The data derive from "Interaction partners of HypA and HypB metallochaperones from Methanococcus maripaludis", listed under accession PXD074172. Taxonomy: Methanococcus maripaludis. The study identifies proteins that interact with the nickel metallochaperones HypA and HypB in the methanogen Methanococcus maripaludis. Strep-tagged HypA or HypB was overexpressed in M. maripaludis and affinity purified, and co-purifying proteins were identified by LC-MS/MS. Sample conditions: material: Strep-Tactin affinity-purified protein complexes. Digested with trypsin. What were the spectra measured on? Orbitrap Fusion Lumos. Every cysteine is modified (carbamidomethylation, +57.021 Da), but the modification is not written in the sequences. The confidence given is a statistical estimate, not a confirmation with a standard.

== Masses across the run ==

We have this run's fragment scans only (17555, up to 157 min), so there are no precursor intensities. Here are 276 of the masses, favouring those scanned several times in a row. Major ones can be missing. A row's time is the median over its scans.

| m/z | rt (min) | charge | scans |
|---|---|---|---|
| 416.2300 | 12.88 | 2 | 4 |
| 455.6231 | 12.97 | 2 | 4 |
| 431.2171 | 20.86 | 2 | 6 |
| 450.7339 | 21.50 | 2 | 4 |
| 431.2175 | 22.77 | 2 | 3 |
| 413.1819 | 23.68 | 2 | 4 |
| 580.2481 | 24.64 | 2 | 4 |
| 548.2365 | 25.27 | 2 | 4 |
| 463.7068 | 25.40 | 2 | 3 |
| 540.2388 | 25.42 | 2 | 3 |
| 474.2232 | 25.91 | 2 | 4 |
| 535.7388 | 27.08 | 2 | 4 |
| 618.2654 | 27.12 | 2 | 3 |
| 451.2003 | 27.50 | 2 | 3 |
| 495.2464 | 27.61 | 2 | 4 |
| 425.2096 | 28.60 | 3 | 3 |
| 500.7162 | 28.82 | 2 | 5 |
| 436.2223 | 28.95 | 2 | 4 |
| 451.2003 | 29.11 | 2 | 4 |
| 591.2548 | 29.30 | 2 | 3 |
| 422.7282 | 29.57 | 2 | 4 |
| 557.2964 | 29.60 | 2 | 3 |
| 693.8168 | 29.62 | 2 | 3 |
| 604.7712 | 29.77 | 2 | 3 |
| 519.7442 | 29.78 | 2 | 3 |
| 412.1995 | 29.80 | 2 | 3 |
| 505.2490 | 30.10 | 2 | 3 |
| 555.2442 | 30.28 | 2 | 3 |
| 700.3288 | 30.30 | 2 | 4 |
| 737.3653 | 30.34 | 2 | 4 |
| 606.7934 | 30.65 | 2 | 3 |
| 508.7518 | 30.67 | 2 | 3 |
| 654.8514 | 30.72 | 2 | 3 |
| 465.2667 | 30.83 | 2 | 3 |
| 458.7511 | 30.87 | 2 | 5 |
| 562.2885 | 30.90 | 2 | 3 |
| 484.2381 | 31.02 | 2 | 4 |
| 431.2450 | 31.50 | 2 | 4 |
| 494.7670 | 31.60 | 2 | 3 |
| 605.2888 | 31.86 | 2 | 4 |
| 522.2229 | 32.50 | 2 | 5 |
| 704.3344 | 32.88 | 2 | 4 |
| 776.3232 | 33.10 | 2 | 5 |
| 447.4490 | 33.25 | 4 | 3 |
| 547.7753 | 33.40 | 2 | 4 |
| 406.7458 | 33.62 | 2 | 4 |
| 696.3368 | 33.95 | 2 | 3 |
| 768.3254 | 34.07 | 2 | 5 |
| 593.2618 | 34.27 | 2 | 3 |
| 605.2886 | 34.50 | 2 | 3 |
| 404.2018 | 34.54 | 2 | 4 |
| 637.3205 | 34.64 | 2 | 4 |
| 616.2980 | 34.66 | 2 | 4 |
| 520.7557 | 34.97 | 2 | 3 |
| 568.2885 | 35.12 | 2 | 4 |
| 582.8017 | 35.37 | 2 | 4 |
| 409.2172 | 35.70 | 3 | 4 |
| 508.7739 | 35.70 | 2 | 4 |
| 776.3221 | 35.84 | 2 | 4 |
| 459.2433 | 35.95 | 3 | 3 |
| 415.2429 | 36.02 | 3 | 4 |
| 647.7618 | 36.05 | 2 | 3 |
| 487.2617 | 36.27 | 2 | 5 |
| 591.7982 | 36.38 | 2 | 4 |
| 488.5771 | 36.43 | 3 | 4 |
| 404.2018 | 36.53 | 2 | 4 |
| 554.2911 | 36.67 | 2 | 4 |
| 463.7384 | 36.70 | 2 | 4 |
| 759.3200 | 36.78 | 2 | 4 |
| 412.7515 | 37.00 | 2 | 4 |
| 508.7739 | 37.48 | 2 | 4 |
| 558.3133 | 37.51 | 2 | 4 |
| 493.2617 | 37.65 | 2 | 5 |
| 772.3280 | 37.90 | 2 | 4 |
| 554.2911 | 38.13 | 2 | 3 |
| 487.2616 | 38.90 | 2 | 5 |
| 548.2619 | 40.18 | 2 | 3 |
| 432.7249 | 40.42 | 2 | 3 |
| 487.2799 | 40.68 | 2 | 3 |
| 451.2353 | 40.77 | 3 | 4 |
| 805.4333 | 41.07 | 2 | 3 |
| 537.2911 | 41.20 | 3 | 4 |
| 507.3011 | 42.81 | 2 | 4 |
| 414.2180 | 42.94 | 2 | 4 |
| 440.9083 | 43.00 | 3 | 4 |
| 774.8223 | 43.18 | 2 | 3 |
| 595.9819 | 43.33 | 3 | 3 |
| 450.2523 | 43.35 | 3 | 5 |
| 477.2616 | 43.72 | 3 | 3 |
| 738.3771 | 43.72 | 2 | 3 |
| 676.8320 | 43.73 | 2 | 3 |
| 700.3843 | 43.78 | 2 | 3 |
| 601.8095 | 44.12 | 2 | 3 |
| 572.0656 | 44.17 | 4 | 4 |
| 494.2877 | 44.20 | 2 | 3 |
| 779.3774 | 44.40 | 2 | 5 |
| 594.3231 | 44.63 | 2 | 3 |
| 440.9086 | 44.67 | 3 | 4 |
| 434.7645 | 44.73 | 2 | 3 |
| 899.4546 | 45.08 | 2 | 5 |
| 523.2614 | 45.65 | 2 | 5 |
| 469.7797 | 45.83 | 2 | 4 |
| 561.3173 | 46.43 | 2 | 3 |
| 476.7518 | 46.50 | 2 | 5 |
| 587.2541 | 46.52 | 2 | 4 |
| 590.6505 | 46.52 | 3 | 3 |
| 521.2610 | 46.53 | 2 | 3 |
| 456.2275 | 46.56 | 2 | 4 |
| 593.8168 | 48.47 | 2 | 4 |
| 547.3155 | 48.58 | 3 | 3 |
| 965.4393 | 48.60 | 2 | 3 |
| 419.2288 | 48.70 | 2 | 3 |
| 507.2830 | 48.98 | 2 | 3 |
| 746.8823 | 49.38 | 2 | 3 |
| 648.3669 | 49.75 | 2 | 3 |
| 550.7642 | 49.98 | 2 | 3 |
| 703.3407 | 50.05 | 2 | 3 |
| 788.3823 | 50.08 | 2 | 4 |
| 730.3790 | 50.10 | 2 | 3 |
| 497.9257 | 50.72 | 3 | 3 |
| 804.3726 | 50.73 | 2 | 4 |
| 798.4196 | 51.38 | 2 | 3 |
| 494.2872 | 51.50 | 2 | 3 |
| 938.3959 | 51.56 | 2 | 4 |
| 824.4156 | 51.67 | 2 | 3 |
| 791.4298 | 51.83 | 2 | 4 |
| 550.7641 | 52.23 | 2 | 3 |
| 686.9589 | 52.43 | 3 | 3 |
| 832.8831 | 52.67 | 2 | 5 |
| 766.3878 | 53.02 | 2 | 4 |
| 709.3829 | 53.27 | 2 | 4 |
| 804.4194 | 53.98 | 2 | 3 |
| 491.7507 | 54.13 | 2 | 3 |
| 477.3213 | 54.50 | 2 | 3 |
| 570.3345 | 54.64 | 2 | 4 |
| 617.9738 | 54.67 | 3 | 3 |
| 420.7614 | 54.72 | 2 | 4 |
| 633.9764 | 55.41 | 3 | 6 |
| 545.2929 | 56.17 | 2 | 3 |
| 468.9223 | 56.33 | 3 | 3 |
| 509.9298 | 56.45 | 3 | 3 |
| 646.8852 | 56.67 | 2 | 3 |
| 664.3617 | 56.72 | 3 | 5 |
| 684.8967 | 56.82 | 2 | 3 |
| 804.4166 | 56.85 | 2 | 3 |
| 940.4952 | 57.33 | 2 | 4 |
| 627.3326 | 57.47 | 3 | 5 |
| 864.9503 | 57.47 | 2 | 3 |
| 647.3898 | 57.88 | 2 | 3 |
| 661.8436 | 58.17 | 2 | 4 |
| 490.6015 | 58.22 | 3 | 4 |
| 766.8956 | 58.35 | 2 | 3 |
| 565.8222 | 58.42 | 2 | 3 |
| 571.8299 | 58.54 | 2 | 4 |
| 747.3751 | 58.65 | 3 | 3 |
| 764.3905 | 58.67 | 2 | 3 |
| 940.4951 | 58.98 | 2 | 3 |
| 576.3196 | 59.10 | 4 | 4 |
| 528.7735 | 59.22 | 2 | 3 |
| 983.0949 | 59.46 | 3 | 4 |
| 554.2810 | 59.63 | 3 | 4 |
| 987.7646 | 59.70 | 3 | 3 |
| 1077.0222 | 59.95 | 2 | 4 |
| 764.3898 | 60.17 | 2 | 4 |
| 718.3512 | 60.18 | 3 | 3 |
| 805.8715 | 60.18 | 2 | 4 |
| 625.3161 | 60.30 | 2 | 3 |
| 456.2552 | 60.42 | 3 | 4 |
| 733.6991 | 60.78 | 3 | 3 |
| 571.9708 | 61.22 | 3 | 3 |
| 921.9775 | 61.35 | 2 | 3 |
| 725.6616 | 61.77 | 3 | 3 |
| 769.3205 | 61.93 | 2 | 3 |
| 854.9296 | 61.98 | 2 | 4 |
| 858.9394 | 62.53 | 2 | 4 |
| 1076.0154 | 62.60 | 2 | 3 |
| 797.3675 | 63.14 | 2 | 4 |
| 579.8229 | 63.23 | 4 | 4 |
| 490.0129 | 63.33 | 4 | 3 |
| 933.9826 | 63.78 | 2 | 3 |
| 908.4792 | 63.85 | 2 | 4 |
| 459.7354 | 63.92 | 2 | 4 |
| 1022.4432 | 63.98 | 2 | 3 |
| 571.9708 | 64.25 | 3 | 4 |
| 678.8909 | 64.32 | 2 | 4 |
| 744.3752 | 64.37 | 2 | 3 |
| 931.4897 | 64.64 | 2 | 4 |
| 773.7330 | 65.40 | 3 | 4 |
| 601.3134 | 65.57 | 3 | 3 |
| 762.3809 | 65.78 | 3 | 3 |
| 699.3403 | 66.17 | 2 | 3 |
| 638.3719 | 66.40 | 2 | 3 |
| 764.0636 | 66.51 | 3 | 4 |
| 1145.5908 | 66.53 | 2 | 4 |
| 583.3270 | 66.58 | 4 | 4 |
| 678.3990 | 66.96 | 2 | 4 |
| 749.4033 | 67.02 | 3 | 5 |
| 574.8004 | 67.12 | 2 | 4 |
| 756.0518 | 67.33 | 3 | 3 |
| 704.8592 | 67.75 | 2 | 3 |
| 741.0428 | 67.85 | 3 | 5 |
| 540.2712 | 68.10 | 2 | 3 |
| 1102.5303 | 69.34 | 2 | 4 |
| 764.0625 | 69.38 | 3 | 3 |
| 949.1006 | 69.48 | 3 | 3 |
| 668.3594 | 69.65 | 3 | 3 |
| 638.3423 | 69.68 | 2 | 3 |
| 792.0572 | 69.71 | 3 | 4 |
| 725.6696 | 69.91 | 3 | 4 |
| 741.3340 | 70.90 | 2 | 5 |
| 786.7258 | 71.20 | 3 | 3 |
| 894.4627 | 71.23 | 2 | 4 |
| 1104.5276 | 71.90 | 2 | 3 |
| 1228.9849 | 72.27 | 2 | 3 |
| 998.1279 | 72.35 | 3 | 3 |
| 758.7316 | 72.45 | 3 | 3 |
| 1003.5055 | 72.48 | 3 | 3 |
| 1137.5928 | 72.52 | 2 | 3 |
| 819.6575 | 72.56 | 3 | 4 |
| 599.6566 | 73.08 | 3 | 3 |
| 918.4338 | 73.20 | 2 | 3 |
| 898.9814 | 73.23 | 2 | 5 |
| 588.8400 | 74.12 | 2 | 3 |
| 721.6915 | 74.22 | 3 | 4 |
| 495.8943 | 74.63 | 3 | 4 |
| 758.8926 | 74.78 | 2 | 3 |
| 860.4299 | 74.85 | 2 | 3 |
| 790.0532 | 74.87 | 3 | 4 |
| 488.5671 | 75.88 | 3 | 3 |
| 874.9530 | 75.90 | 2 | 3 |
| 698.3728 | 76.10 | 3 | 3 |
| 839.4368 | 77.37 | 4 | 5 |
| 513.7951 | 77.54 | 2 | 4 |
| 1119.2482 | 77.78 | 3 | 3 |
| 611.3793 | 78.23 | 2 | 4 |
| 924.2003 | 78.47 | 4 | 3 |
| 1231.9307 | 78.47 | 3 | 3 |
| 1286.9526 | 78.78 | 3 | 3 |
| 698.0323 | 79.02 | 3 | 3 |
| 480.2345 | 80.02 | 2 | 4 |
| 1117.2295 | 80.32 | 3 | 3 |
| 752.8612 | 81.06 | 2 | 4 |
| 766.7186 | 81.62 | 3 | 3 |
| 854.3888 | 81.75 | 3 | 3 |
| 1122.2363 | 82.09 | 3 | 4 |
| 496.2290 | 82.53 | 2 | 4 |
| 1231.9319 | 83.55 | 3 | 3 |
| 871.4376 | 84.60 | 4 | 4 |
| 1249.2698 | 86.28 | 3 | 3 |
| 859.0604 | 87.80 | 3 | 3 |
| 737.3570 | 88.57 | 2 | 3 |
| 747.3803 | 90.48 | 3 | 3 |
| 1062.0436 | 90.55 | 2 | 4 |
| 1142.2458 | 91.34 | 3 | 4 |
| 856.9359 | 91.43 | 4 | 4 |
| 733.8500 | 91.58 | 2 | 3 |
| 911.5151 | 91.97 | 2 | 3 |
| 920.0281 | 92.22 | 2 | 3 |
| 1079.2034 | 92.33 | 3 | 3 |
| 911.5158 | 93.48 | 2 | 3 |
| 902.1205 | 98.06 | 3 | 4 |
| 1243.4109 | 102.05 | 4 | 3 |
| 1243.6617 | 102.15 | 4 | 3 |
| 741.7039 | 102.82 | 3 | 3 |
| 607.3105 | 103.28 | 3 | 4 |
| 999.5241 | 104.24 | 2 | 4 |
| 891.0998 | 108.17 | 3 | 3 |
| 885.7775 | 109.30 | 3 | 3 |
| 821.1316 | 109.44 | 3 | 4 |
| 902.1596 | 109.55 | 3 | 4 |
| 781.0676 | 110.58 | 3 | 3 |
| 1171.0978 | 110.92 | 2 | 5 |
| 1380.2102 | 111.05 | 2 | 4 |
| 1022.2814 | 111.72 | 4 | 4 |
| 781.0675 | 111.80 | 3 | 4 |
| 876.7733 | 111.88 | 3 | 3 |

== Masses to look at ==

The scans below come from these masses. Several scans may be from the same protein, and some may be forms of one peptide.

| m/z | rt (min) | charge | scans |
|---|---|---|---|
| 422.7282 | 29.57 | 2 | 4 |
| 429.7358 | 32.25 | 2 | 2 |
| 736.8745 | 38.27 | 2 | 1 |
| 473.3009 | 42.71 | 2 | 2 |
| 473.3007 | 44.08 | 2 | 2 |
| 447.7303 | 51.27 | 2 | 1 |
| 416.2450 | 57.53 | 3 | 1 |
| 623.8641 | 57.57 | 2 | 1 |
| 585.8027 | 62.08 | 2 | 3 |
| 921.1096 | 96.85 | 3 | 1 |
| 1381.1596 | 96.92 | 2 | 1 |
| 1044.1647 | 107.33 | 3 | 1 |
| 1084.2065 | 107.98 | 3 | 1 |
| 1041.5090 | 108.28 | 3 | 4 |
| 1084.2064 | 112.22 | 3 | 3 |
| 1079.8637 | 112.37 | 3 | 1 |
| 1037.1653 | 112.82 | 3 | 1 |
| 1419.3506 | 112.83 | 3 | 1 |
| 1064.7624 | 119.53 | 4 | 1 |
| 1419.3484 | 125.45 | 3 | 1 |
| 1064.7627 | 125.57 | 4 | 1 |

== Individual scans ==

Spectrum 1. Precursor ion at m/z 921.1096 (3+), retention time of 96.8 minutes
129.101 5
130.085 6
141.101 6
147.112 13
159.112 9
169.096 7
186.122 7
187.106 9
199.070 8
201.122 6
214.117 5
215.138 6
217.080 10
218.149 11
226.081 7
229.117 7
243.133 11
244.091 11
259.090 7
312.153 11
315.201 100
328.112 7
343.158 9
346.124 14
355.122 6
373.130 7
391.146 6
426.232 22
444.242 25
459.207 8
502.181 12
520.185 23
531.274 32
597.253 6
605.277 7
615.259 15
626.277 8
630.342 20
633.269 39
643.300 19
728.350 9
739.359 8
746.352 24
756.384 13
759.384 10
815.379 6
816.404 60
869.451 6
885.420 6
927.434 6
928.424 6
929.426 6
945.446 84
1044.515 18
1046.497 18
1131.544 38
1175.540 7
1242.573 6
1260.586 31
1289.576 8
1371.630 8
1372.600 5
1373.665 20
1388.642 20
Proposed peptides:
1. SSSEEIISNVENVLESVEGEVSEPAK	confident
Peak annotations:
y1-H2O 129.101
y1-NH3 130.085
int(PA-CO) 141.101
y1 147.112
int(SV-CO) 159.112
int(PA) 169.096
int(NV-CO) 186.122
int(SV) 187.106
int(SE-H2O) 199.070
y2-NH3 201.122
int(NV) 214.117
int(EI-CO) 215.138
int(SE) 217.080
y2 218.149
int(VE) 229.117
int(EI) 243.133
b3-H2O 244.091
int(EE) 259.090
y3 315.201
int(SEE-H2O) 328.112
int(NVE) 343.158
int(SEE) 346.124
b4-H2O 373.130
b4 391.146
y4-H2O 426.232
y4 444.242
int(SEEI) 459.207
b5 520.185
y5 531.274
a6 605.277
b6-H2O 615.259
y6 630.342
b6 633.269
b7 746.352
y7 759.384
b8-H2O 815.379
y8 816.404
y9-H2O 927.434
y9-NH3 928.424
y9-NH3+i 929.426
y9 945.446
y10 1044.515
b10 1046.497
y11 1131.544
b11 1175.540
y12-H2O 1242.573
y12 1260.586
b12 1289.576
b13-NH3 1371.630
y13 1373.665
b13 1388.642

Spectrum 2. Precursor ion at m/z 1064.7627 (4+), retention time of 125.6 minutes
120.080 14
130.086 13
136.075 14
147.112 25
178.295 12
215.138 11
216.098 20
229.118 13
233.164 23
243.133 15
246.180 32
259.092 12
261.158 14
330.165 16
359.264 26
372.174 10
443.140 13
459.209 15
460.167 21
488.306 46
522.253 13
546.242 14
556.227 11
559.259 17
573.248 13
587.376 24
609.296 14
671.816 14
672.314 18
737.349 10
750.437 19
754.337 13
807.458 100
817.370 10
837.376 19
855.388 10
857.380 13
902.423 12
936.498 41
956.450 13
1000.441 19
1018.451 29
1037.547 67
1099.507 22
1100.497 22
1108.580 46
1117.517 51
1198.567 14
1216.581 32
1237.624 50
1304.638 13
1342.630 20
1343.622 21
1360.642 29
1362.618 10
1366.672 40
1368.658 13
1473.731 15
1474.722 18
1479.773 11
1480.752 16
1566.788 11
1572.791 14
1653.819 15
Proposed peptides:
1. FLGEGSYTYVVSGLVSQEDISELESSLEEATEGYVEIVK	confident
Peak annotations:
imm. F 120.080
y1-NH3 130.086
imm. Y 136.075
y1 147.112
int(EL-CO) 215.138
int(SQ) 216.098
int(DI) 229.118
a2 233.164
int(EL) 243.133
y2 246.180
int(EE) 259.092
b2 261.158
int(ISE) 330.165
y3 359.264
int(ELE) 372.174
int(SELE) 459.209
int(SQED) 460.167
y4 488.306
y5 587.376
y6 750.437
b7 754.337
y7 807.458
b8-H2O 837.376
b8 855.388
y8 936.498
b9-H2O 1000.441
b9 1018.451
y9 1037.547
b10-H2O 1099.507
y10 1108.580
b10 1117.517
b11-H2O 1198.567
b11 1216.581
y11 1237.624
y24^2 1342.630
b13 1360.642
y12 1366.672
b14 1473.731
b14+i 1474.722
y13 1479.773
y14 1566.788
b15 1572.791
y15 1653.819

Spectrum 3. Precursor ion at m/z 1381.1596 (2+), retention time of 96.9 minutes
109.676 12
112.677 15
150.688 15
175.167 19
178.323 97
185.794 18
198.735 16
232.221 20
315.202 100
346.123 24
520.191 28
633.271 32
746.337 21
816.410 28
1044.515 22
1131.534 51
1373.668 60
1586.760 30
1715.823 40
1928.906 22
The same neutral mass as scan 1, in a different charge state and at about the same time. The peaks in common include that scan's b5, b6, y3, y8, y10, y11 and y13.
Proposed peptides:
1. SSSEEIISNVENVLESVEGEVSEPAK	fairly confident
Peak annotations:
y3 315.202
int(SEE) 346.123
b5 520.191
b6 633.271
y8 816.410
y10 1044.515
y11 1131.534
y13 1373.668
y15 1586.760
y16 1715.823
b18-NH3 1928.906

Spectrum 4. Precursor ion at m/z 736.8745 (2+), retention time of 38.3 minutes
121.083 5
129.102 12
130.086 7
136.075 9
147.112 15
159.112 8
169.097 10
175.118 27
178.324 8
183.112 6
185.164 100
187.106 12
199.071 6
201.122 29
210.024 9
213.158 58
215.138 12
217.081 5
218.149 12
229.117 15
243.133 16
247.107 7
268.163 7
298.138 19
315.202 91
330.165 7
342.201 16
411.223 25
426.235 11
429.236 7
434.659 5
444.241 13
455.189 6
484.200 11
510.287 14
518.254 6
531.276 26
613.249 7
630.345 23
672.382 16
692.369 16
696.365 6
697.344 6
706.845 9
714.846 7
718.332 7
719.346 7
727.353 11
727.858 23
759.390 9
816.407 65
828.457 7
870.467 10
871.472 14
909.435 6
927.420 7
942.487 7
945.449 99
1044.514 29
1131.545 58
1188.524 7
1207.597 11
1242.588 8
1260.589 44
Relative to scan 3, this peptide measures about 1288.57 Da lighter. Recurring here: scan 3's y3, y8, y10 and y11.
Proposed peptides:
1. VLESVEGEVSEPAK	confident
Peak annotations:
y1-H2O 129.102
y1-NH3 130.086
y1 147.112
int(SV-CO) 159.112
int(PA) 169.097
a2 185.164
int(SV) 187.106
int(ES-H2O) 199.071
y2-NH3 201.122
b2 213.158
int(LE-CO) 215.138
int(ES) 217.081
y2 218.149
int(VE) 229.117
int(LE) 243.133
int(EPA) 298.138
y3 315.202
int(LES) 330.165
b3 342.201
b4-H2O 411.223
y4-H2O 426.235
b4 429.236
y4 444.241
b5-H2O 510.287
y5 531.276
y6 630.345
y7 759.390
y8 816.407
b9 942.487
y9 945.449
y10 1044.514
y11 1131.545
y12-H2O 1242.588
y12 1260.589

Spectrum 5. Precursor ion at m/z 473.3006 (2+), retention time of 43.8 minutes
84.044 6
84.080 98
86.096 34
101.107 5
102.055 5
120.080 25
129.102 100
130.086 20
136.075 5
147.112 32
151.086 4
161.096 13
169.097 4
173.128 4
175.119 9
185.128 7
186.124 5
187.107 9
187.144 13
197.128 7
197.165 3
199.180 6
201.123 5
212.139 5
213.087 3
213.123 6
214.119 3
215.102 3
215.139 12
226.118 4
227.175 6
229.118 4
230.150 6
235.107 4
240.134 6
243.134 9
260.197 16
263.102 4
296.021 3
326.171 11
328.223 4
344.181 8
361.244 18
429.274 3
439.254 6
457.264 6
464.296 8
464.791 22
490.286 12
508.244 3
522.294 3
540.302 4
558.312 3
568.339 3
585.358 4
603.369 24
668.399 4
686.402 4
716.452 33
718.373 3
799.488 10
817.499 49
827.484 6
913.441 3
Proposed peptides:
1. KTILETLK	confident
Peak annotations:
imm. E-H2O 84.044
imm. K-NH3 84.080
imm. L/I 86.096
a1 101.107
imm. E 102.055
y1-H2O 129.102
y1-NH3 130.086
y1 147.112
int(TI-CO) 187.144
int(TI-H2O) 197.128
int(IL-CO) 199.180
b2-H2O 212.139
b2-NH3 213.123
int(TI) 215.139
int(IL) 227.175
b2 230.150
int(LE) 243.134
y2 260.197
int(LET-H2O) 326.171
int(TIL) 328.223
int(LET) 344.181
y3 361.244
int(TILE) 457.264
precursor-H2O^2 464.296
precursor-NH3^2 464.791
y4 490.286
b5-NH3 568.339
b5 585.358
y5 603.369
b6-H2O 668.399
b6 686.402
y6 716.452
b7 799.488
y7 817.499

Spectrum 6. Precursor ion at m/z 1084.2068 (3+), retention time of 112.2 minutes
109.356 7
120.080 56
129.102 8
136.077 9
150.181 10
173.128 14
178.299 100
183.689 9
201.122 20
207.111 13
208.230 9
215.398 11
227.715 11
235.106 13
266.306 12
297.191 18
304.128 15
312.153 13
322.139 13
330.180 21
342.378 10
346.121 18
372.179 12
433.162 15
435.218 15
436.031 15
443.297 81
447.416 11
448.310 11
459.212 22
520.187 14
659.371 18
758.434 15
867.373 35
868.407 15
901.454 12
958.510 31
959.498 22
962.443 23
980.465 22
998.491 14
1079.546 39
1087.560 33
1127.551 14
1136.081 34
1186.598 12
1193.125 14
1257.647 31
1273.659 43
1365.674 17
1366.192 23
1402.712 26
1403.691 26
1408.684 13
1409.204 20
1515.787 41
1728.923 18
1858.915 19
Proposed peptides:
1. LSFSSSEEIISNVENVLESVEGE[+14.0157]VSEPAKK	doubtful
Peak annotations:
imm. F 120.080
y1-H2O 129.102
a2 173.128
b2 201.122
int(SF-CO) 207.111
int(SF) 235.106
int(PAK) 297.191
int(SFS-H2O) 304.128
int(SFS) 322.139
b3-H2O 330.180
int(SEE) 346.121
int(EEI) 372.179
b4 435.218
y4 443.297
y6 659.371
y7 758.434
b8 867.373
y9 958.510
b9-H2O 962.443
b9 980.465
y20^2 1079.546
y10 1087.560
y21^2 1136.081
y12 1273.659
y13 1402.712
y26^2 1408.684
y14 1515.787
y16 1728.923

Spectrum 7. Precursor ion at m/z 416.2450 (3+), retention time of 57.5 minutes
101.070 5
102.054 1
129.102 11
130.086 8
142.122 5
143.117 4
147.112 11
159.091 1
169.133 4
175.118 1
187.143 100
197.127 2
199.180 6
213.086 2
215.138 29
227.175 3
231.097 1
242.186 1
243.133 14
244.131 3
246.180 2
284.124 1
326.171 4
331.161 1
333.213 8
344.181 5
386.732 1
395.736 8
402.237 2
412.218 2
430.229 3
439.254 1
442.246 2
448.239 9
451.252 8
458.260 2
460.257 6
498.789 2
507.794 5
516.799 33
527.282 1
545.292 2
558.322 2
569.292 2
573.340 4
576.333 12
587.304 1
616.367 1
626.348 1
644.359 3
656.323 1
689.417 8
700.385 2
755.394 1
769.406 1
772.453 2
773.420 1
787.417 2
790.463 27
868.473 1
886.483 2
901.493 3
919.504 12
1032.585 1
Proposed peptides:
1. TILETLKDSVK	confident
Peak annotations:
imm. E 102.054
y1-H2O 129.102
y1-NH3 130.086
y1 147.112
a2 187.143
b2-H2O 197.127
int(IL-CO) 199.180
int(ET-H2O) 213.086
b2 215.138
int(IL) 227.175
int(ET) 231.097
int(LK) 242.186
int(LE) 243.133
int(KD) 244.131
y2 246.180
int(LET-H2O) 326.171
int(KDS) 331.161
y3 333.213
int(LET) 344.181
y7-H2O^2 386.732
y7^2 395.736
y4-H2O 430.229
b4-H2O 439.254
y4 448.239
y8-H2O^2 451.252
int(TLKD) 458.260
y8^2 460.257
y9-H2O^2 507.794
y9^2 516.799
y10^2 573.340
y5 576.333
y6 689.417
y7-H2O 772.453
y7 790.463
y8-H2O 901.493
y8 919.504
y9 1032.585

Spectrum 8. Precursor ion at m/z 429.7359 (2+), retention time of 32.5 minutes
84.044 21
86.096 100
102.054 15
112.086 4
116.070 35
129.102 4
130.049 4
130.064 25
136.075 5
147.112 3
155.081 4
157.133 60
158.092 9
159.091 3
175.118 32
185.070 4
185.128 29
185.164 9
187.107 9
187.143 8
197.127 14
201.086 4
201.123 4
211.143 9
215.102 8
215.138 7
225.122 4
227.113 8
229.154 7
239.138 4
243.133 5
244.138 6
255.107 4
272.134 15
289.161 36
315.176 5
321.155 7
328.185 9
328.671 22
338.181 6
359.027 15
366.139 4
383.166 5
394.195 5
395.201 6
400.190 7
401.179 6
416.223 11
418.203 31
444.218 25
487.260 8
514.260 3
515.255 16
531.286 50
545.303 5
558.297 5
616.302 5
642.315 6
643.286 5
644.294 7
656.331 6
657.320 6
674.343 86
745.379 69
Proposed peptides:
1. LAE[+14.0157]LENR	fairly confident
Peak annotations:
imm. E-H2O 84.044
imm. L/I 86.096
imm. E 102.054
imm. R-NH3 112.086
a2 157.133
y1-NH3 158.092
y1 175.118
b2 185.128
int(AE[+14.0157]-CO) 187.107
int(AE[+14.0157]) 215.102
int(LE-CO) 215.138
int(LE-H2O) 225.122
int(LE) 243.133
y2-NH3 272.134
y2 289.161
b3 328.185
y5-H2O^2 328.671
y3-H2O 400.190
y3-NH3 401.179
y3 418.203
y4-NH3 514.260
y4 531.286
y5-H2O 656.331
y5-NH3 657.320
y5 674.343
y6 745.379

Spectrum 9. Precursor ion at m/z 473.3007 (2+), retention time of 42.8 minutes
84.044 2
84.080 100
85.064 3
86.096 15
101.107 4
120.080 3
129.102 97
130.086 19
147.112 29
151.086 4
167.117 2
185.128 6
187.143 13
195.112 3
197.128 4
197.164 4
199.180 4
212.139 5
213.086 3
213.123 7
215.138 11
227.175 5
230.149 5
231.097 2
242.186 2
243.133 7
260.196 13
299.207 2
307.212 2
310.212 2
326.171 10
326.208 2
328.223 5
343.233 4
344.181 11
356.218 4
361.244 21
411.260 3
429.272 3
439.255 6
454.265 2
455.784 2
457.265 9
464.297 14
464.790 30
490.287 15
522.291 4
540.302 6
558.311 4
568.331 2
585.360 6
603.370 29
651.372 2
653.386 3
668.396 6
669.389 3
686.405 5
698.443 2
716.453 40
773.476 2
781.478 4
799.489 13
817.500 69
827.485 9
The same precursor as scan 5. The peaks in common include scan 5's b7, y1, y2, y3, y4, y5, y6 and y7.
Proposed peptides:
1. KTILETLK	confident
Peak annotations:
imm. E-H2O 84.044
imm. K-NH3 84.080
imm. L/I 86.096
a1 101.107
y1-H2O 129.102
y1-NH3 130.086
y1 147.112
int(TI-CO) 187.143
int(TI-H2O) 197.128
int(IL-CO) 199.180
b2-H2O 212.139
int(ET-H2O) 213.086
b2-NH3 213.123
int(TI) 215.138
int(IL) 227.175
b2 230.149
int(ET) 231.097
y2-H2O 242.186
int(LE) 243.133
y2 260.196
int(TIL-H2O) 310.212
int(LET-H2O) 326.171
b3-NH3 326.208
int(TIL) 328.223
b3 343.233
int(LET) 344.181
int(ILE) 356.218
y3 361.244
int(TILE) 457.265
precursor-H2O^2 464.297
precursor-NH3^2 464.790
y4 490.287
b5-NH3 568.331
b5 585.360
y5 603.370
b6-H2O 668.396
b6 686.405
y6-H2O 698.443
y6 716.453
b7-H2O 781.478
b7 799.489
y7 817.500

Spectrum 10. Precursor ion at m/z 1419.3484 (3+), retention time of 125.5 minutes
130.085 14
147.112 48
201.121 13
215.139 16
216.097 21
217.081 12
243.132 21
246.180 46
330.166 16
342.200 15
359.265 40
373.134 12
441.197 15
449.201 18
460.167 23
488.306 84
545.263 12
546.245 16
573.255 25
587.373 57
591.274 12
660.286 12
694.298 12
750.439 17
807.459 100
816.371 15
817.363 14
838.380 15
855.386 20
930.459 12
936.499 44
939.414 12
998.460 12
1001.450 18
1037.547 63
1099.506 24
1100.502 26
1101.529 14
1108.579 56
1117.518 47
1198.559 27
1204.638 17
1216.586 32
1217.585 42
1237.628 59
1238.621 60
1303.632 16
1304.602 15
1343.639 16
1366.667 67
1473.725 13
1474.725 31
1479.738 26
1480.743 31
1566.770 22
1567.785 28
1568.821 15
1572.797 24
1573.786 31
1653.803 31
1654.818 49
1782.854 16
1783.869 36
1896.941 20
The same neutral mass as scan 2, in a different charge state and at about the same time. The peaks in common include that scan's y7, y8, y9, y10, y11, y12, y14 and y15.
Proposed peptides:
1. FLGEGSYTYVVSGLVSQEDISELESSLEEATEGYVEIVK	confident
Peak annotations:
y1-NH3 130.085
y1 147.112
int(IS) 201.121
int(EL-CO) 215.139
int(SQ) 216.097
int(SE) 217.081
int(EL) 243.132
y2 246.180
int(ISE) 330.166
int(VEI) 342.200
y3 359.265
int(QED) 373.134
int(EGYV) 449.201
int(SQED) 460.167
y4 488.306
y5 587.373
b6 591.274
y6 750.439
y7 807.459
b8 855.386
y8 936.499
y9 1037.547
b10-H2O 1099.506
b10-H2O+i 1100.502
y10 1108.579
b10 1117.518
b11-H2O 1198.559
b11 1216.586
b11+i 1217.585
y11 1237.628
y11+i 1238.621
y12 1366.667
b14 1473.725
y13 1479.738
y13+i 1480.743
y14 1566.770
y14+i 1567.785
b15 1572.797
y15 1653.803
y15+i 1654.818
y16 1782.854

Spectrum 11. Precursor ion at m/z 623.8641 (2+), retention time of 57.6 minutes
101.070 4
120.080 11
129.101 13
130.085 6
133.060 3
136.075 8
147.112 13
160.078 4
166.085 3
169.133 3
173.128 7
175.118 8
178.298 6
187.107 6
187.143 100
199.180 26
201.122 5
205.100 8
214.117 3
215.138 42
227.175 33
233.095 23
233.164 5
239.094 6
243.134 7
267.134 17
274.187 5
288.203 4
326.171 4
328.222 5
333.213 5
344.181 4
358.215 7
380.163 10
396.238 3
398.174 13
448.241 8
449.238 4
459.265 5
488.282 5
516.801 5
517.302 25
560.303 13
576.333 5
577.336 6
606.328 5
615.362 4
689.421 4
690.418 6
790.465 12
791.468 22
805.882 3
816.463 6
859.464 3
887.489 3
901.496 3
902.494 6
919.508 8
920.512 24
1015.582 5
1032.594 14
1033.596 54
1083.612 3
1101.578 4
Same neutral mass as scan 7, at another charge and at about the same time. Recurring here: that scan's y3, y4, y5, y6, y7, y8, y9 and y9^2.
Proposed peptides:
1. TILETLKDSVK	confident
Peak annotations:
y1-H2O 129.101
y1-NH3 130.085
y1 147.112
a2 187.143
b2 215.138
int(LET-H2O) 326.171
b3 328.222
y3 333.213
int(LET) 344.181
y4 448.241
y9^2 516.801
y5 576.333
precursor-NH3^2 615.362
y6 689.421
y7 790.465
y8-H2O 901.496
y8-NH3 902.494
y8 919.508
y9 1032.594

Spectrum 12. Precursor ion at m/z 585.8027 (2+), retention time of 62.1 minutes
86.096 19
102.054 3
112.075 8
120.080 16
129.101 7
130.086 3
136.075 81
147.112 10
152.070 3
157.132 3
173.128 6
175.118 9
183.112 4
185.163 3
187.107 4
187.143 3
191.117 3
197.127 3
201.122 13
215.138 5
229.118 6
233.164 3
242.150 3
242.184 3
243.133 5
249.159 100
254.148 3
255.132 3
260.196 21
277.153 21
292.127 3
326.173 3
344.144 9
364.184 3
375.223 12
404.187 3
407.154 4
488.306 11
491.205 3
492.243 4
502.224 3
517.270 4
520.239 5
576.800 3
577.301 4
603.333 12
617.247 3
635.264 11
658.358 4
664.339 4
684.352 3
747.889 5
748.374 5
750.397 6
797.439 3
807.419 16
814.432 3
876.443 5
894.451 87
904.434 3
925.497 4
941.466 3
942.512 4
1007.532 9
Proposed peptides:
1. YLSGFDLDLK	confident
Peak annotations:
imm. L/I 86.096
imm. F 120.080
y1-H2O 129.101
y1-NH3 130.086
imm. Y 136.075
y1 147.112
int(LS-CO) 173.128
int(LS-H2O) 183.112
int(LS) 201.122
int(DL) 229.118
y2-H2O 242.184
a2 249.159
y2 260.196
b2 277.153
int(SGF) 292.127
int(DLD) 344.144
b3 364.184
y3 375.223
int(SGFD) 407.154
y4 488.306
precursor-H2O^2 576.800
precursor-H2O^2+i 577.301
y5 603.333
y6 750.397
y7 807.419
y8-H2O 876.443
y8 894.451
y9 1007.532

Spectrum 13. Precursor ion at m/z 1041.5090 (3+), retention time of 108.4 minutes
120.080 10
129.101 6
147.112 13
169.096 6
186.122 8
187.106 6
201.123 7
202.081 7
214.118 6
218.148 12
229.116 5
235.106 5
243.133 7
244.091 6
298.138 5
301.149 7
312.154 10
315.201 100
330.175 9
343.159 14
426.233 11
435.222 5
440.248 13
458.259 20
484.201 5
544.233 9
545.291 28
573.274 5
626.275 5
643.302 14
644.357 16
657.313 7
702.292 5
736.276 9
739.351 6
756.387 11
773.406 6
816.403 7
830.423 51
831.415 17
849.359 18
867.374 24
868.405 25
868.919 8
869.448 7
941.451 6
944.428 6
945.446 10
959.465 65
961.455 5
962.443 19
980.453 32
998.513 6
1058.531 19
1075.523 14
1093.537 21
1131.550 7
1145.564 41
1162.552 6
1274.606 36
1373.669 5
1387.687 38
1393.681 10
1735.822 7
Relative to scan 1, the neutral mass is about 361.20 Da heavier. Recurring here: that scan's y1, y2 and y3.
Proposed peptides:
1. LSFSSSEEIISNVENVLESVEGEVSE[+14.0157]PAK	fairly confident
Peak annotations:
imm. F 120.080
y1-H2O 129.101
y1 147.112
int(PA) 169.096
int(NV-CO) 186.122
int(SV) 187.106
b2 201.123
int(SN) 202.081
int(NV) 214.118
y2 218.148
int(VE) 229.116
int(SF) 235.106
int(EI) 243.133
int(EN) 244.091
int(SNV) 301.149
int(E[+14.0157]PA) 312.154
y3 315.201
int(NVE) 343.159
b4 435.222
y4-H2O 440.248
y4 458.259
y5 545.291
y6 644.357
y7 773.406
y8 830.423
b8-H2O 849.359
b8 867.374
y9-H2O 941.451
y9 959.465
b9-H2O 962.443
b9 980.453
y10 1058.531
b10-H2O 1075.523
b10 1093.537
y11 1145.564
b11-H2O 1162.552
y12 1274.606
y13 1387.687
b13 1393.681
b16 1735.822

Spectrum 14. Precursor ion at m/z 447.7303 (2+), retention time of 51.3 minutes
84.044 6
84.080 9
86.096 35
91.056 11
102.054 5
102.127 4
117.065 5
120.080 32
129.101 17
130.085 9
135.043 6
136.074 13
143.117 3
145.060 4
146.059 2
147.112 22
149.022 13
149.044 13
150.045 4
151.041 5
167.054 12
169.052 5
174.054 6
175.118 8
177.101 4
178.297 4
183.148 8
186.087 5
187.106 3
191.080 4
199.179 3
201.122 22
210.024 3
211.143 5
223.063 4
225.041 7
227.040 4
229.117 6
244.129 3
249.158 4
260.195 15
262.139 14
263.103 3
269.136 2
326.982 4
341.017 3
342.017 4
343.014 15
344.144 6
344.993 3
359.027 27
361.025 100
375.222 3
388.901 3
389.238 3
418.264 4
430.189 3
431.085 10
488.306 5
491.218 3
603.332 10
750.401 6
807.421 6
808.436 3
Against scan 12, the neutral mass is about 276.14 Da lighter. The peaks in common include that scan's y1, y2, y3, y4, y5, y6 and y7.
Proposed peptides:
1. SGFDLDLK	confident
Peak annotations:
imm. K-NH3 84.080
imm. L/I 86.096
a2 117.065
imm. F 120.080
y1-H2O 129.101
y1-NH3 130.085
b2 145.060
y1 147.112
y2 260.195
int(DLD) 344.144
y3 375.222
y4 488.306
y5 603.332
y6 750.401
y7 807.421

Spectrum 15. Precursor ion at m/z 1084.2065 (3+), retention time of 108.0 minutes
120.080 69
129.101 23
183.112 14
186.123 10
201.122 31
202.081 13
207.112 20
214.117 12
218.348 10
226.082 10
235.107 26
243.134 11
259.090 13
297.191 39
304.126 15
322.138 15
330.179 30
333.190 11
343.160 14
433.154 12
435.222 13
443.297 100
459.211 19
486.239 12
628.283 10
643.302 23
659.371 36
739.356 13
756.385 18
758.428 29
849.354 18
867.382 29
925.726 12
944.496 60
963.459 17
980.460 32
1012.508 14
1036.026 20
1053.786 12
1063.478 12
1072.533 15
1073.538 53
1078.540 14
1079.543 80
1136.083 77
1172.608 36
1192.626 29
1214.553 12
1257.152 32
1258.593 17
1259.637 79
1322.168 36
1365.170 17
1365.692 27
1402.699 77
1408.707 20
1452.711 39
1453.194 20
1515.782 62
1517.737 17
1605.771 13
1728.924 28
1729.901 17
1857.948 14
Against scan 13, the neutral mass is about 128.09 Da heavier. The peaks in common include that scan's b2, b4, b8 and b9. Moved by the same mass: scan 13's y3 to 443.297 (y4 here), y12 to 1402.699 (y13 here), y13 to 1515.782 (y14 here).
Proposed peptides:
1. LSFSSSEEIISNVENVLE[+14.0157]SVEGEVSEPAKK	fairly confident
Peak annotations:
imm. F 120.080
y1-H2O 129.101
b2-H2O 183.112
int(NV-CO) 186.123
b2 201.122
int(SN) 202.081
int(SF-CO) 207.112
int(NV) 214.117
int(SF) 235.107
int(EI) 243.134
int(EE) 259.090
int(PAK) 297.191
int(SFS-H2O) 304.126
int(SFS) 322.138
b3-H2O 330.179
int(NVE) 343.160
int(SSEE) 433.154
b4 435.222
y4 443.297
y6 659.371
y7 758.428
b8-H2O 849.354
b8 867.382
y9 944.496
b9 980.460
y19^2 1036.026
y10 1073.538
precursor-NH3^3 1078.540
y20^2 1079.543
y21^2 1136.083
y11 1172.608
y22^2 1192.626
y23^2 1257.152
y12 1259.637
y25^2 1365.170
y13 1402.699
y26^2 1408.707
y14 1515.782
y16 1728.924
y17 1857.948

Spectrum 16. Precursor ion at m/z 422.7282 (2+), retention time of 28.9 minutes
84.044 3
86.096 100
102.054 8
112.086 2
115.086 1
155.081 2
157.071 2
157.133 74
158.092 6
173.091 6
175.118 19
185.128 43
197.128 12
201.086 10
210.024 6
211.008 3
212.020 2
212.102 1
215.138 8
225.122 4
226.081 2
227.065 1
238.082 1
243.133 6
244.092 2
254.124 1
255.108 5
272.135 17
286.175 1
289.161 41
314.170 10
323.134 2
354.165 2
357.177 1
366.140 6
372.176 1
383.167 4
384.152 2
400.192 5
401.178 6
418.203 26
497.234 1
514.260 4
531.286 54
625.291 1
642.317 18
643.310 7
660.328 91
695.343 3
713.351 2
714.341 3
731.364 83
Compared with scan 8, the neutral mass is about 14.02 Da lighter. Shared peaks include scan 8's b2, y1, y2, y3 and y4. Shifted by that mass: that scan's b3 to 314.170, y5 to 660.328, y6 to 731.364.
Proposed peptides:
1. LAELENR	confident
Peak annotations:
imm. E-H2O 84.044
imm. L/I 86.096
imm. E 102.054
imm. R-NH3 112.086
a2 157.133
y1-NH3 158.092
int(AE-CO) 173.091
y1 175.118
b2 185.128
int(AE) 201.086
int(EL-CO) 215.138
int(EL-H2O) 225.122
int(EN-H2O) 226.081
int(EL) 243.133
int(EN) 244.092
y2-NH3 272.135
a3 286.175
y2 289.161
b3 314.170
int(ELE-H2O) 354.165
y6-H2O^2 357.177
int(ELE) 372.176
y3-H2O 400.192
y3-NH3 401.178
y3 418.203
y4-NH3 514.260
y4 531.286
y5-H2O 642.317
y5 660.328
y6-H2O 713.351
y6-NH3 714.341
y6 731.364

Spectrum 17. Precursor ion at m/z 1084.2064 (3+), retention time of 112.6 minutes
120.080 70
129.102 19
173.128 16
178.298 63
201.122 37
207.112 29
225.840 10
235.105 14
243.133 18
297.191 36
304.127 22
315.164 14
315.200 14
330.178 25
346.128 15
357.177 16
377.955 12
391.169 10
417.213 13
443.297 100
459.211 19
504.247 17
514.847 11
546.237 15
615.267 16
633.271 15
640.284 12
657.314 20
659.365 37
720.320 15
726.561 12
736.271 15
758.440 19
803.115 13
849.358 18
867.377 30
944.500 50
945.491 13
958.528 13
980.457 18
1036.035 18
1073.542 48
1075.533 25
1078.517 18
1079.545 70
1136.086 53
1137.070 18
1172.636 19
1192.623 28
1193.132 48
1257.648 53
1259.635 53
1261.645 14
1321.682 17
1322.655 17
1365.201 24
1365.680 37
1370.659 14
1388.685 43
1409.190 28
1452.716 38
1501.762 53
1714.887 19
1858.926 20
Same precursor as scan 15, but 5 min later. A modification may sit on another residue here, which would move the fragments between the two sites. Recurring here: scan 15's y7, y9, y10, y12, y19^2, y20^2, y21^2 and y22^2.
Proposed peptides:
1. LSFSSSEEIISNVE[+14.0157]NVLESVEGEVSEPAKK	fairly confident
Peak annotations:
imm. F 120.080
y1-H2O 129.102
a2 173.128
b2 201.122
int(SF-CO) 207.112
int(SF) 235.105
int(EI) 243.133
int(PAK) 297.191
int(ISN) 315.164
b3-H2O 330.178
int(NVE[+14.0157]) 357.177
b4-H2O 417.213
y4 443.297
int(SEEI) 459.211
b5-H2O 504.247
y6 659.365
b7-H2O 720.320
y7 758.440
b8-H2O 849.358
b8 867.377
y9 944.500
b9 980.457
y19^2 1036.035
y10 1073.542
b10-H2O 1075.533
precursor-NH3^3 1078.517
y20^2 1079.545
y21^2 1136.086
y11 1172.636
y22^2 1192.623
y22^2+i 1193.132
y12 1259.635
y24^2 1321.682
y25^2 1365.201
y13-H2O 1370.659
y13 1388.685
y14 1501.762
y16 1714.887

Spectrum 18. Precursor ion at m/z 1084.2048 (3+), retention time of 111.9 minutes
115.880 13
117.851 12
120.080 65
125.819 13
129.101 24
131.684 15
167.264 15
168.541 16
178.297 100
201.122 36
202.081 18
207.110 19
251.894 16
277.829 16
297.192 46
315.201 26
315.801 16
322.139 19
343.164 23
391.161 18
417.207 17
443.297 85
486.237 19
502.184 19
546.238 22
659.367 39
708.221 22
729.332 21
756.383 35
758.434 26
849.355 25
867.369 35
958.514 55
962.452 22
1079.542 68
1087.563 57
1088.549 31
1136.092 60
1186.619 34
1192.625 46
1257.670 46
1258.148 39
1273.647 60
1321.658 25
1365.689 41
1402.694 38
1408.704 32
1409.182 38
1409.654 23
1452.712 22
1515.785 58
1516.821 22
The same precursor as scan 17. A modification may sit on another residue here, which would move the fragments between the two sites. Recurring here: scan 17's b8, y4, y6, y7, y20^2, y21^2, y22^2 and y24^2.
Proposed peptides:
1. LSFSSSEEIISNVENVLESVEGE[+14.0157]VSEPAKK	fairly confident
Peak annotations:
imm. F 120.080
y1-H2O 129.101
b2 201.122
int(SN) 202.081
int(PAK) 297.192
int(SFS) 322.139
b4-H2O 417.207
y4 443.297
y6 659.367
y7 758.434
b8-H2O 849.355
b8 867.369
y9 958.514
b9-H2O 962.452
y20^2 1079.542
y10 1087.563
y21^2 1136.092
y11 1186.619
y22^2 1192.625
y12 1273.647
y24^2 1321.658
y13 1402.694
y26^2 1408.704
y14 1515.785

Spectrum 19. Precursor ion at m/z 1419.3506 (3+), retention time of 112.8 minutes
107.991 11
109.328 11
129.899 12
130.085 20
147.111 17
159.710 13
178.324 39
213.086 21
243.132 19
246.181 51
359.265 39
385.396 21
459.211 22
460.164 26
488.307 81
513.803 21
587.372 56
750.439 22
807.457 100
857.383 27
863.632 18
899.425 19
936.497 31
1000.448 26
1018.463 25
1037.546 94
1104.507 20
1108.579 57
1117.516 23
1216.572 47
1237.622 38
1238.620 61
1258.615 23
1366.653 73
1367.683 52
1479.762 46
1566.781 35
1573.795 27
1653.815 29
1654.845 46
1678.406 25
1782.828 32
The same precursor as scan 10, but 13 min earlier. Recurring here: scan 10's y9, y10, y11, y12, y13, y14, y15 and y16.
Proposed peptides:
1. FLGEGSYTYVVSGLVSQEDISELESSLEEATEGYVEIVK	fairly confident
Peak annotations:
y1-NH3 130.085
y1 147.111
int(EL) 243.132
y2 246.181
y3 359.265
int(SQED) 460.164
y4 488.307
y5 587.372
y6 750.439
y7 807.457
y8 936.497
b9-H2O 1000.448
b9 1018.463
y9 1037.546
y10 1108.579
b10 1117.516
b11 1216.572
y11 1237.622
y12 1366.653
y13 1479.762
y14 1566.781
y15 1653.815
y16 1782.828

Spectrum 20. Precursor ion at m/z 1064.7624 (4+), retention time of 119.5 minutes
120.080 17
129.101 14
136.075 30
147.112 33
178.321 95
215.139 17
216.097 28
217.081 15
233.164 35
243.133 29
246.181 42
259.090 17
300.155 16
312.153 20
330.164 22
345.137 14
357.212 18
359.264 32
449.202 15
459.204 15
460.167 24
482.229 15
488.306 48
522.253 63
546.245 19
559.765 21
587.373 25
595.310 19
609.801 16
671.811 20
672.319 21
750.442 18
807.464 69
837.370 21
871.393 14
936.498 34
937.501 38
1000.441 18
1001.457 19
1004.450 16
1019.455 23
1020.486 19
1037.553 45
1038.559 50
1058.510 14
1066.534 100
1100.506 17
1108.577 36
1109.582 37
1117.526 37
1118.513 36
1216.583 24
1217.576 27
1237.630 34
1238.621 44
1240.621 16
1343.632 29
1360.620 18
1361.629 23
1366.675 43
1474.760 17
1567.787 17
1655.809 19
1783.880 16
The same precursor as scan 2, but 6 min earlier. The peaks in common include that scan's y5, y6, y7, y8, y9, y10, y11 and y12.
Proposed peptides:
1. FLGEGSYTYVVSGLVSQEDISELESSLEEATEGYVEIVK	fairly confident
Peak annotations:
imm. F 120.080
y1-H2O 129.101
imm. Y 136.075
y1 147.112
a2 233.164
y2 246.181
int(LGE) 300.155
int(ISE-H2O) 312.153
int(ISE) 330.164
int(SQE) 345.137
int(VSGL) 357.212
y3 359.264
int(EGYV) 449.202
int(SELE) 459.204
int(SQED) 460.167
y4 488.306
y5 587.373
y6 750.442
y7 807.464
b8-H2O 837.370
y8 936.498
y8+i 937.501
b9-H2O 1000.441
y9 1037.553
y9+i 1038.559
y10 1108.577
y10+i 1109.582
b10 1117.526
b11 1216.583
y11 1237.630
b13 1360.620
b13+i 1361.629
y12 1366.675

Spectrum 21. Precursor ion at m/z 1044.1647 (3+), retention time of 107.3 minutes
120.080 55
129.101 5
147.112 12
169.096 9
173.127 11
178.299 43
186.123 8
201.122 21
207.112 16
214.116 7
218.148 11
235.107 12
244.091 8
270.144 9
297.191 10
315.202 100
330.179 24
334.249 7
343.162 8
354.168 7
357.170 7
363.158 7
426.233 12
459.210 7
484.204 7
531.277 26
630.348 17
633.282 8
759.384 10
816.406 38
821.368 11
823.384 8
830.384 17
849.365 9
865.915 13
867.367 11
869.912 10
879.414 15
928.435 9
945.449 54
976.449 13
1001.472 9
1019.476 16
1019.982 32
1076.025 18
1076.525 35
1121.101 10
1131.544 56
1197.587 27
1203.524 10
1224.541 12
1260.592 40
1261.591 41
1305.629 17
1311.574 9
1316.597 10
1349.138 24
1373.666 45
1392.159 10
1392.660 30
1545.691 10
Compared with scan 13, this peptide measures about 7.97 Da heavier. The peaks in common include that scan's b2, b8, y1, y2 and y3.
Proposed peptides:
1. LSFSSSEEIISNVENVLESVEGEVSEPAK, carrying a sodium ion in place of a proton (+21.982 Da) at an undetermined site	fairly confident
Peak annotations:
imm. F 120.080
y1-H2O 129.101
y1 147.112
int(PA) 169.096
a2 173.127
b2 201.122
int(SF-CO) 207.112
y4-NH3^2 214.116
y2 218.148
int(SF) 235.107
y3-H2O 297.191
y3 315.202
b3-H2O 330.179
y4-H2O 426.233
int(SEEI) 459.210
y5 531.277
y6 630.348
y7 759.384
y8 816.406
b8-H2O 849.365
b8 867.367
y26^3 928.435
y9 945.449
y19^2 1019.476
y19^2+i 1019.982
y20^2 1076.025
y20^2+i 1076.525
y11 1131.544
y12 1260.592
y23^2 1261.591
y13 1373.666
y26^2 1392.159
y26^2+i 1392.660

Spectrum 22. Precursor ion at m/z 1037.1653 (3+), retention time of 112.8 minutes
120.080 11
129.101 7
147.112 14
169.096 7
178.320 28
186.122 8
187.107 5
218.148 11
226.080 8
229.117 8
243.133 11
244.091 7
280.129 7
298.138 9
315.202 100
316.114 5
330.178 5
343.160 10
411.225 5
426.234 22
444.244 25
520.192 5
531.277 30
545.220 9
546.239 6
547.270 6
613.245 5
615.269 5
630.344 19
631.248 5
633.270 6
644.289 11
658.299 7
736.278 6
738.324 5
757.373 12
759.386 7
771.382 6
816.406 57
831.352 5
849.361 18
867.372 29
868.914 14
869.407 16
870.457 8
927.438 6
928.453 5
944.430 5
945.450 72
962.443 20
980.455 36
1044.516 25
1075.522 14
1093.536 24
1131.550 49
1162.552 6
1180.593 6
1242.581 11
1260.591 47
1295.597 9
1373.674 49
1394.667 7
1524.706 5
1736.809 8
Compared with scan 13, this peptide measures about 13.03 Da lighter. Recurring here: scan 13's b8, b9, b10, y1, y2 and y3.
Proposed peptides:
1. LSFSSSEEIISN[+0.9840]VENVLESVEGEVSEPAK	confident
Peak annotations:
imm. F 120.080
y1-H2O 129.101
y1 147.112
int(PA) 169.096
int(SV) 187.107
y2 218.148
int(EN-H2O) 226.080
int(VE) 229.117
int(EI) 243.133
int(EN) 244.091
int(EPA-H2O) 280.129
int(EPA) 298.138
y3 315.202
int(EGE) 316.114
b3-H2O 330.178
int(VEN) 343.160
y4-H2O 426.234
y4 444.244
y5 531.277
y6 630.344
b7 738.324
y7 759.386
y8 816.406
b8-H2O 849.361
b8 867.372
y9-H2O 927.438
y9 945.450
b9-H2O 962.443
b9 980.455
y10 1044.516
b10-H2O 1075.522
b10 1093.536
y11 1131.550
b11-H2O 1162.552
y12-H2O 1242.581
y12 1260.591
b12 1295.597
y13 1373.674
b13 1394.667
b16 1736.809

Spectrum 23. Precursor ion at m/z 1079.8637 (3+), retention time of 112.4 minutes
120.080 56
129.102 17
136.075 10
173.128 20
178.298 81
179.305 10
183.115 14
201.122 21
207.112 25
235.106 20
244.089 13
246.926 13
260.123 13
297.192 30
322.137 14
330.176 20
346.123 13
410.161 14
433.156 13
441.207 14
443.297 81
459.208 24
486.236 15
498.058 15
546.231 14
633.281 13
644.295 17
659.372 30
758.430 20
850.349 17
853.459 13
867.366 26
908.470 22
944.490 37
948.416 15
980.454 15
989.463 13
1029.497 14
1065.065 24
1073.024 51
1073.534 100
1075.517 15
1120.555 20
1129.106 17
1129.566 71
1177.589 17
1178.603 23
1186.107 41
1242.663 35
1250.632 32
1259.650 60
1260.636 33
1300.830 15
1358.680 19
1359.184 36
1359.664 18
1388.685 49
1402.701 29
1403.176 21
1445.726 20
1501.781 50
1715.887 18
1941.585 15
Against scan 22, the neutral mass is about 128.10 Da heavier. Recurring here: that scan's b8 and b9. Moved by the same mass: that scan's y3 to 443.297 (y4 here), y5 to 659.372 (y6 here), y6 to 758.430 (y7 here), y8 to 944.490 (y9 here), y9 to 1073.534 (y10 here).
Proposed peptides:
1. LSFSSSEEIISNVEN[+0.9840]VLESVEGEVSEPAKK	tentative
2. LSFSSSEEIISN[+0.9840]VENVLESVEGEVSEPAKK	tentative
Peak annotations for the first candidate:
imm. F 120.080
y1-H2O 129.102
a2 173.128
b2-H2O 183.115
b2 201.122
int(SF-CO) 207.112
int(SF) 235.106
int(PAK) 297.192
int(SFS) 322.137
b3-H2O 330.176
int(SEE) 346.123
int(SSEE) 433.156
y4 443.297
int(SEEI) 459.208
y6 659.372
y7 758.430
b8 867.366
y9 944.490
b9 980.454
y19^2 1029.497
y20^2 1073.024
y10 1073.534
b10-H2O 1075.517
y21-H2O^2 1120.555
y21^2 1129.566
y22-NH3^2 1177.589
y22^2 1186.107
y23^2 1250.632
y12 1259.650
y25^2 1358.680
y25^2+i 1359.184
y13 1388.685
y27^2 1445.726
y14 1501.781
y16 1715.887

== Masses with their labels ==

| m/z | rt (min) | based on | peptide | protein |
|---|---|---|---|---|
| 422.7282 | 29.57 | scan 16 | LAELENR | atpI |
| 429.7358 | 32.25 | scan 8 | LAE[+14.0157]LENR | atpI |
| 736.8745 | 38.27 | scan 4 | VLESVEGEVSEPAK | atpI |
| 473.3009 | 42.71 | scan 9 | KTILETLK | atpI |
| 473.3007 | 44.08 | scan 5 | KTILETLK | atpI |
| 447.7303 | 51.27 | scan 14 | SGFDLDLK | atpI |
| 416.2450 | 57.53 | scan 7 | TILETLKDSVK | atpI |
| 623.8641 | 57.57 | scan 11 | TILETLKDSVK | atpI |
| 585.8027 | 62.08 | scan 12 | YLSGFDLDLK | atpI |
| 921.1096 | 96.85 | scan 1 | SSSEEIISNVENVLESVEGEVSEPAK | atpI |
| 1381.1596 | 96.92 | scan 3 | SSSEEIISNVENVLESVEGEVSEPAK | atpI |
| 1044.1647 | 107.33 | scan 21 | LSFSSSEEIISNVENVLESVEGEVSEPAK + a sodium ion in place of a proton (+21.982 Da) (site open) | atpI |
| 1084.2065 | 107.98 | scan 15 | LSFSSSEEIISNVENVLE[+14.0157]SVEGEVSEPAKK | atpI |
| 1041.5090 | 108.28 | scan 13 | LSFSSSEEIISNVENVLESVEGEVSE[+14.0157]PAK | atpI |
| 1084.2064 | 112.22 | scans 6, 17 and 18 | LSFSSSEEIISNVENVLESVEGE[+14.0157]VSEPAKK | atpI |
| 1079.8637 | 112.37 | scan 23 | LSFSSSEEIISNVEN[+0.9840]VLESVEGEVSEPAKK (site uncertain) | atpI |
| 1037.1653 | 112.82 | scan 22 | LSFSSSEEIISN[+0.9840]VENVLESVEGEVSEPAK | atpI |
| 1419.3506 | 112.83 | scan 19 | FLGEGSYTYVVSGLVSQEDISELESSLEEATEGYVEIVK | atpI |
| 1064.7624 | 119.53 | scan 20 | FLGEGSYTYVVSGLVSQEDISELESSLEEATEGYVEIVK | atpI |
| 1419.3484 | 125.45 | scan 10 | FLGEGSYTYVVSGLVSQEDISELESSLEEATEGYVEIVK | atpI |
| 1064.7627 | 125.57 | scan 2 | FLGEGSYTYVVSGLVSQEDISELESSLEEATEGYVEIVK | atpI |

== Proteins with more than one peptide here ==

- Scans 1, 2, 3, 4, 5, 7, 8, 9, 10, 11, 12, 13, 14, 15, 16, 17, 18, 19, 20, 21, 22 and 23: 10 peptides of A-type ATP synthase subunit I (atpI, Q6LYF2). These scans cover residues 100-197 of its 686 residues. Scan 6 may belong here too.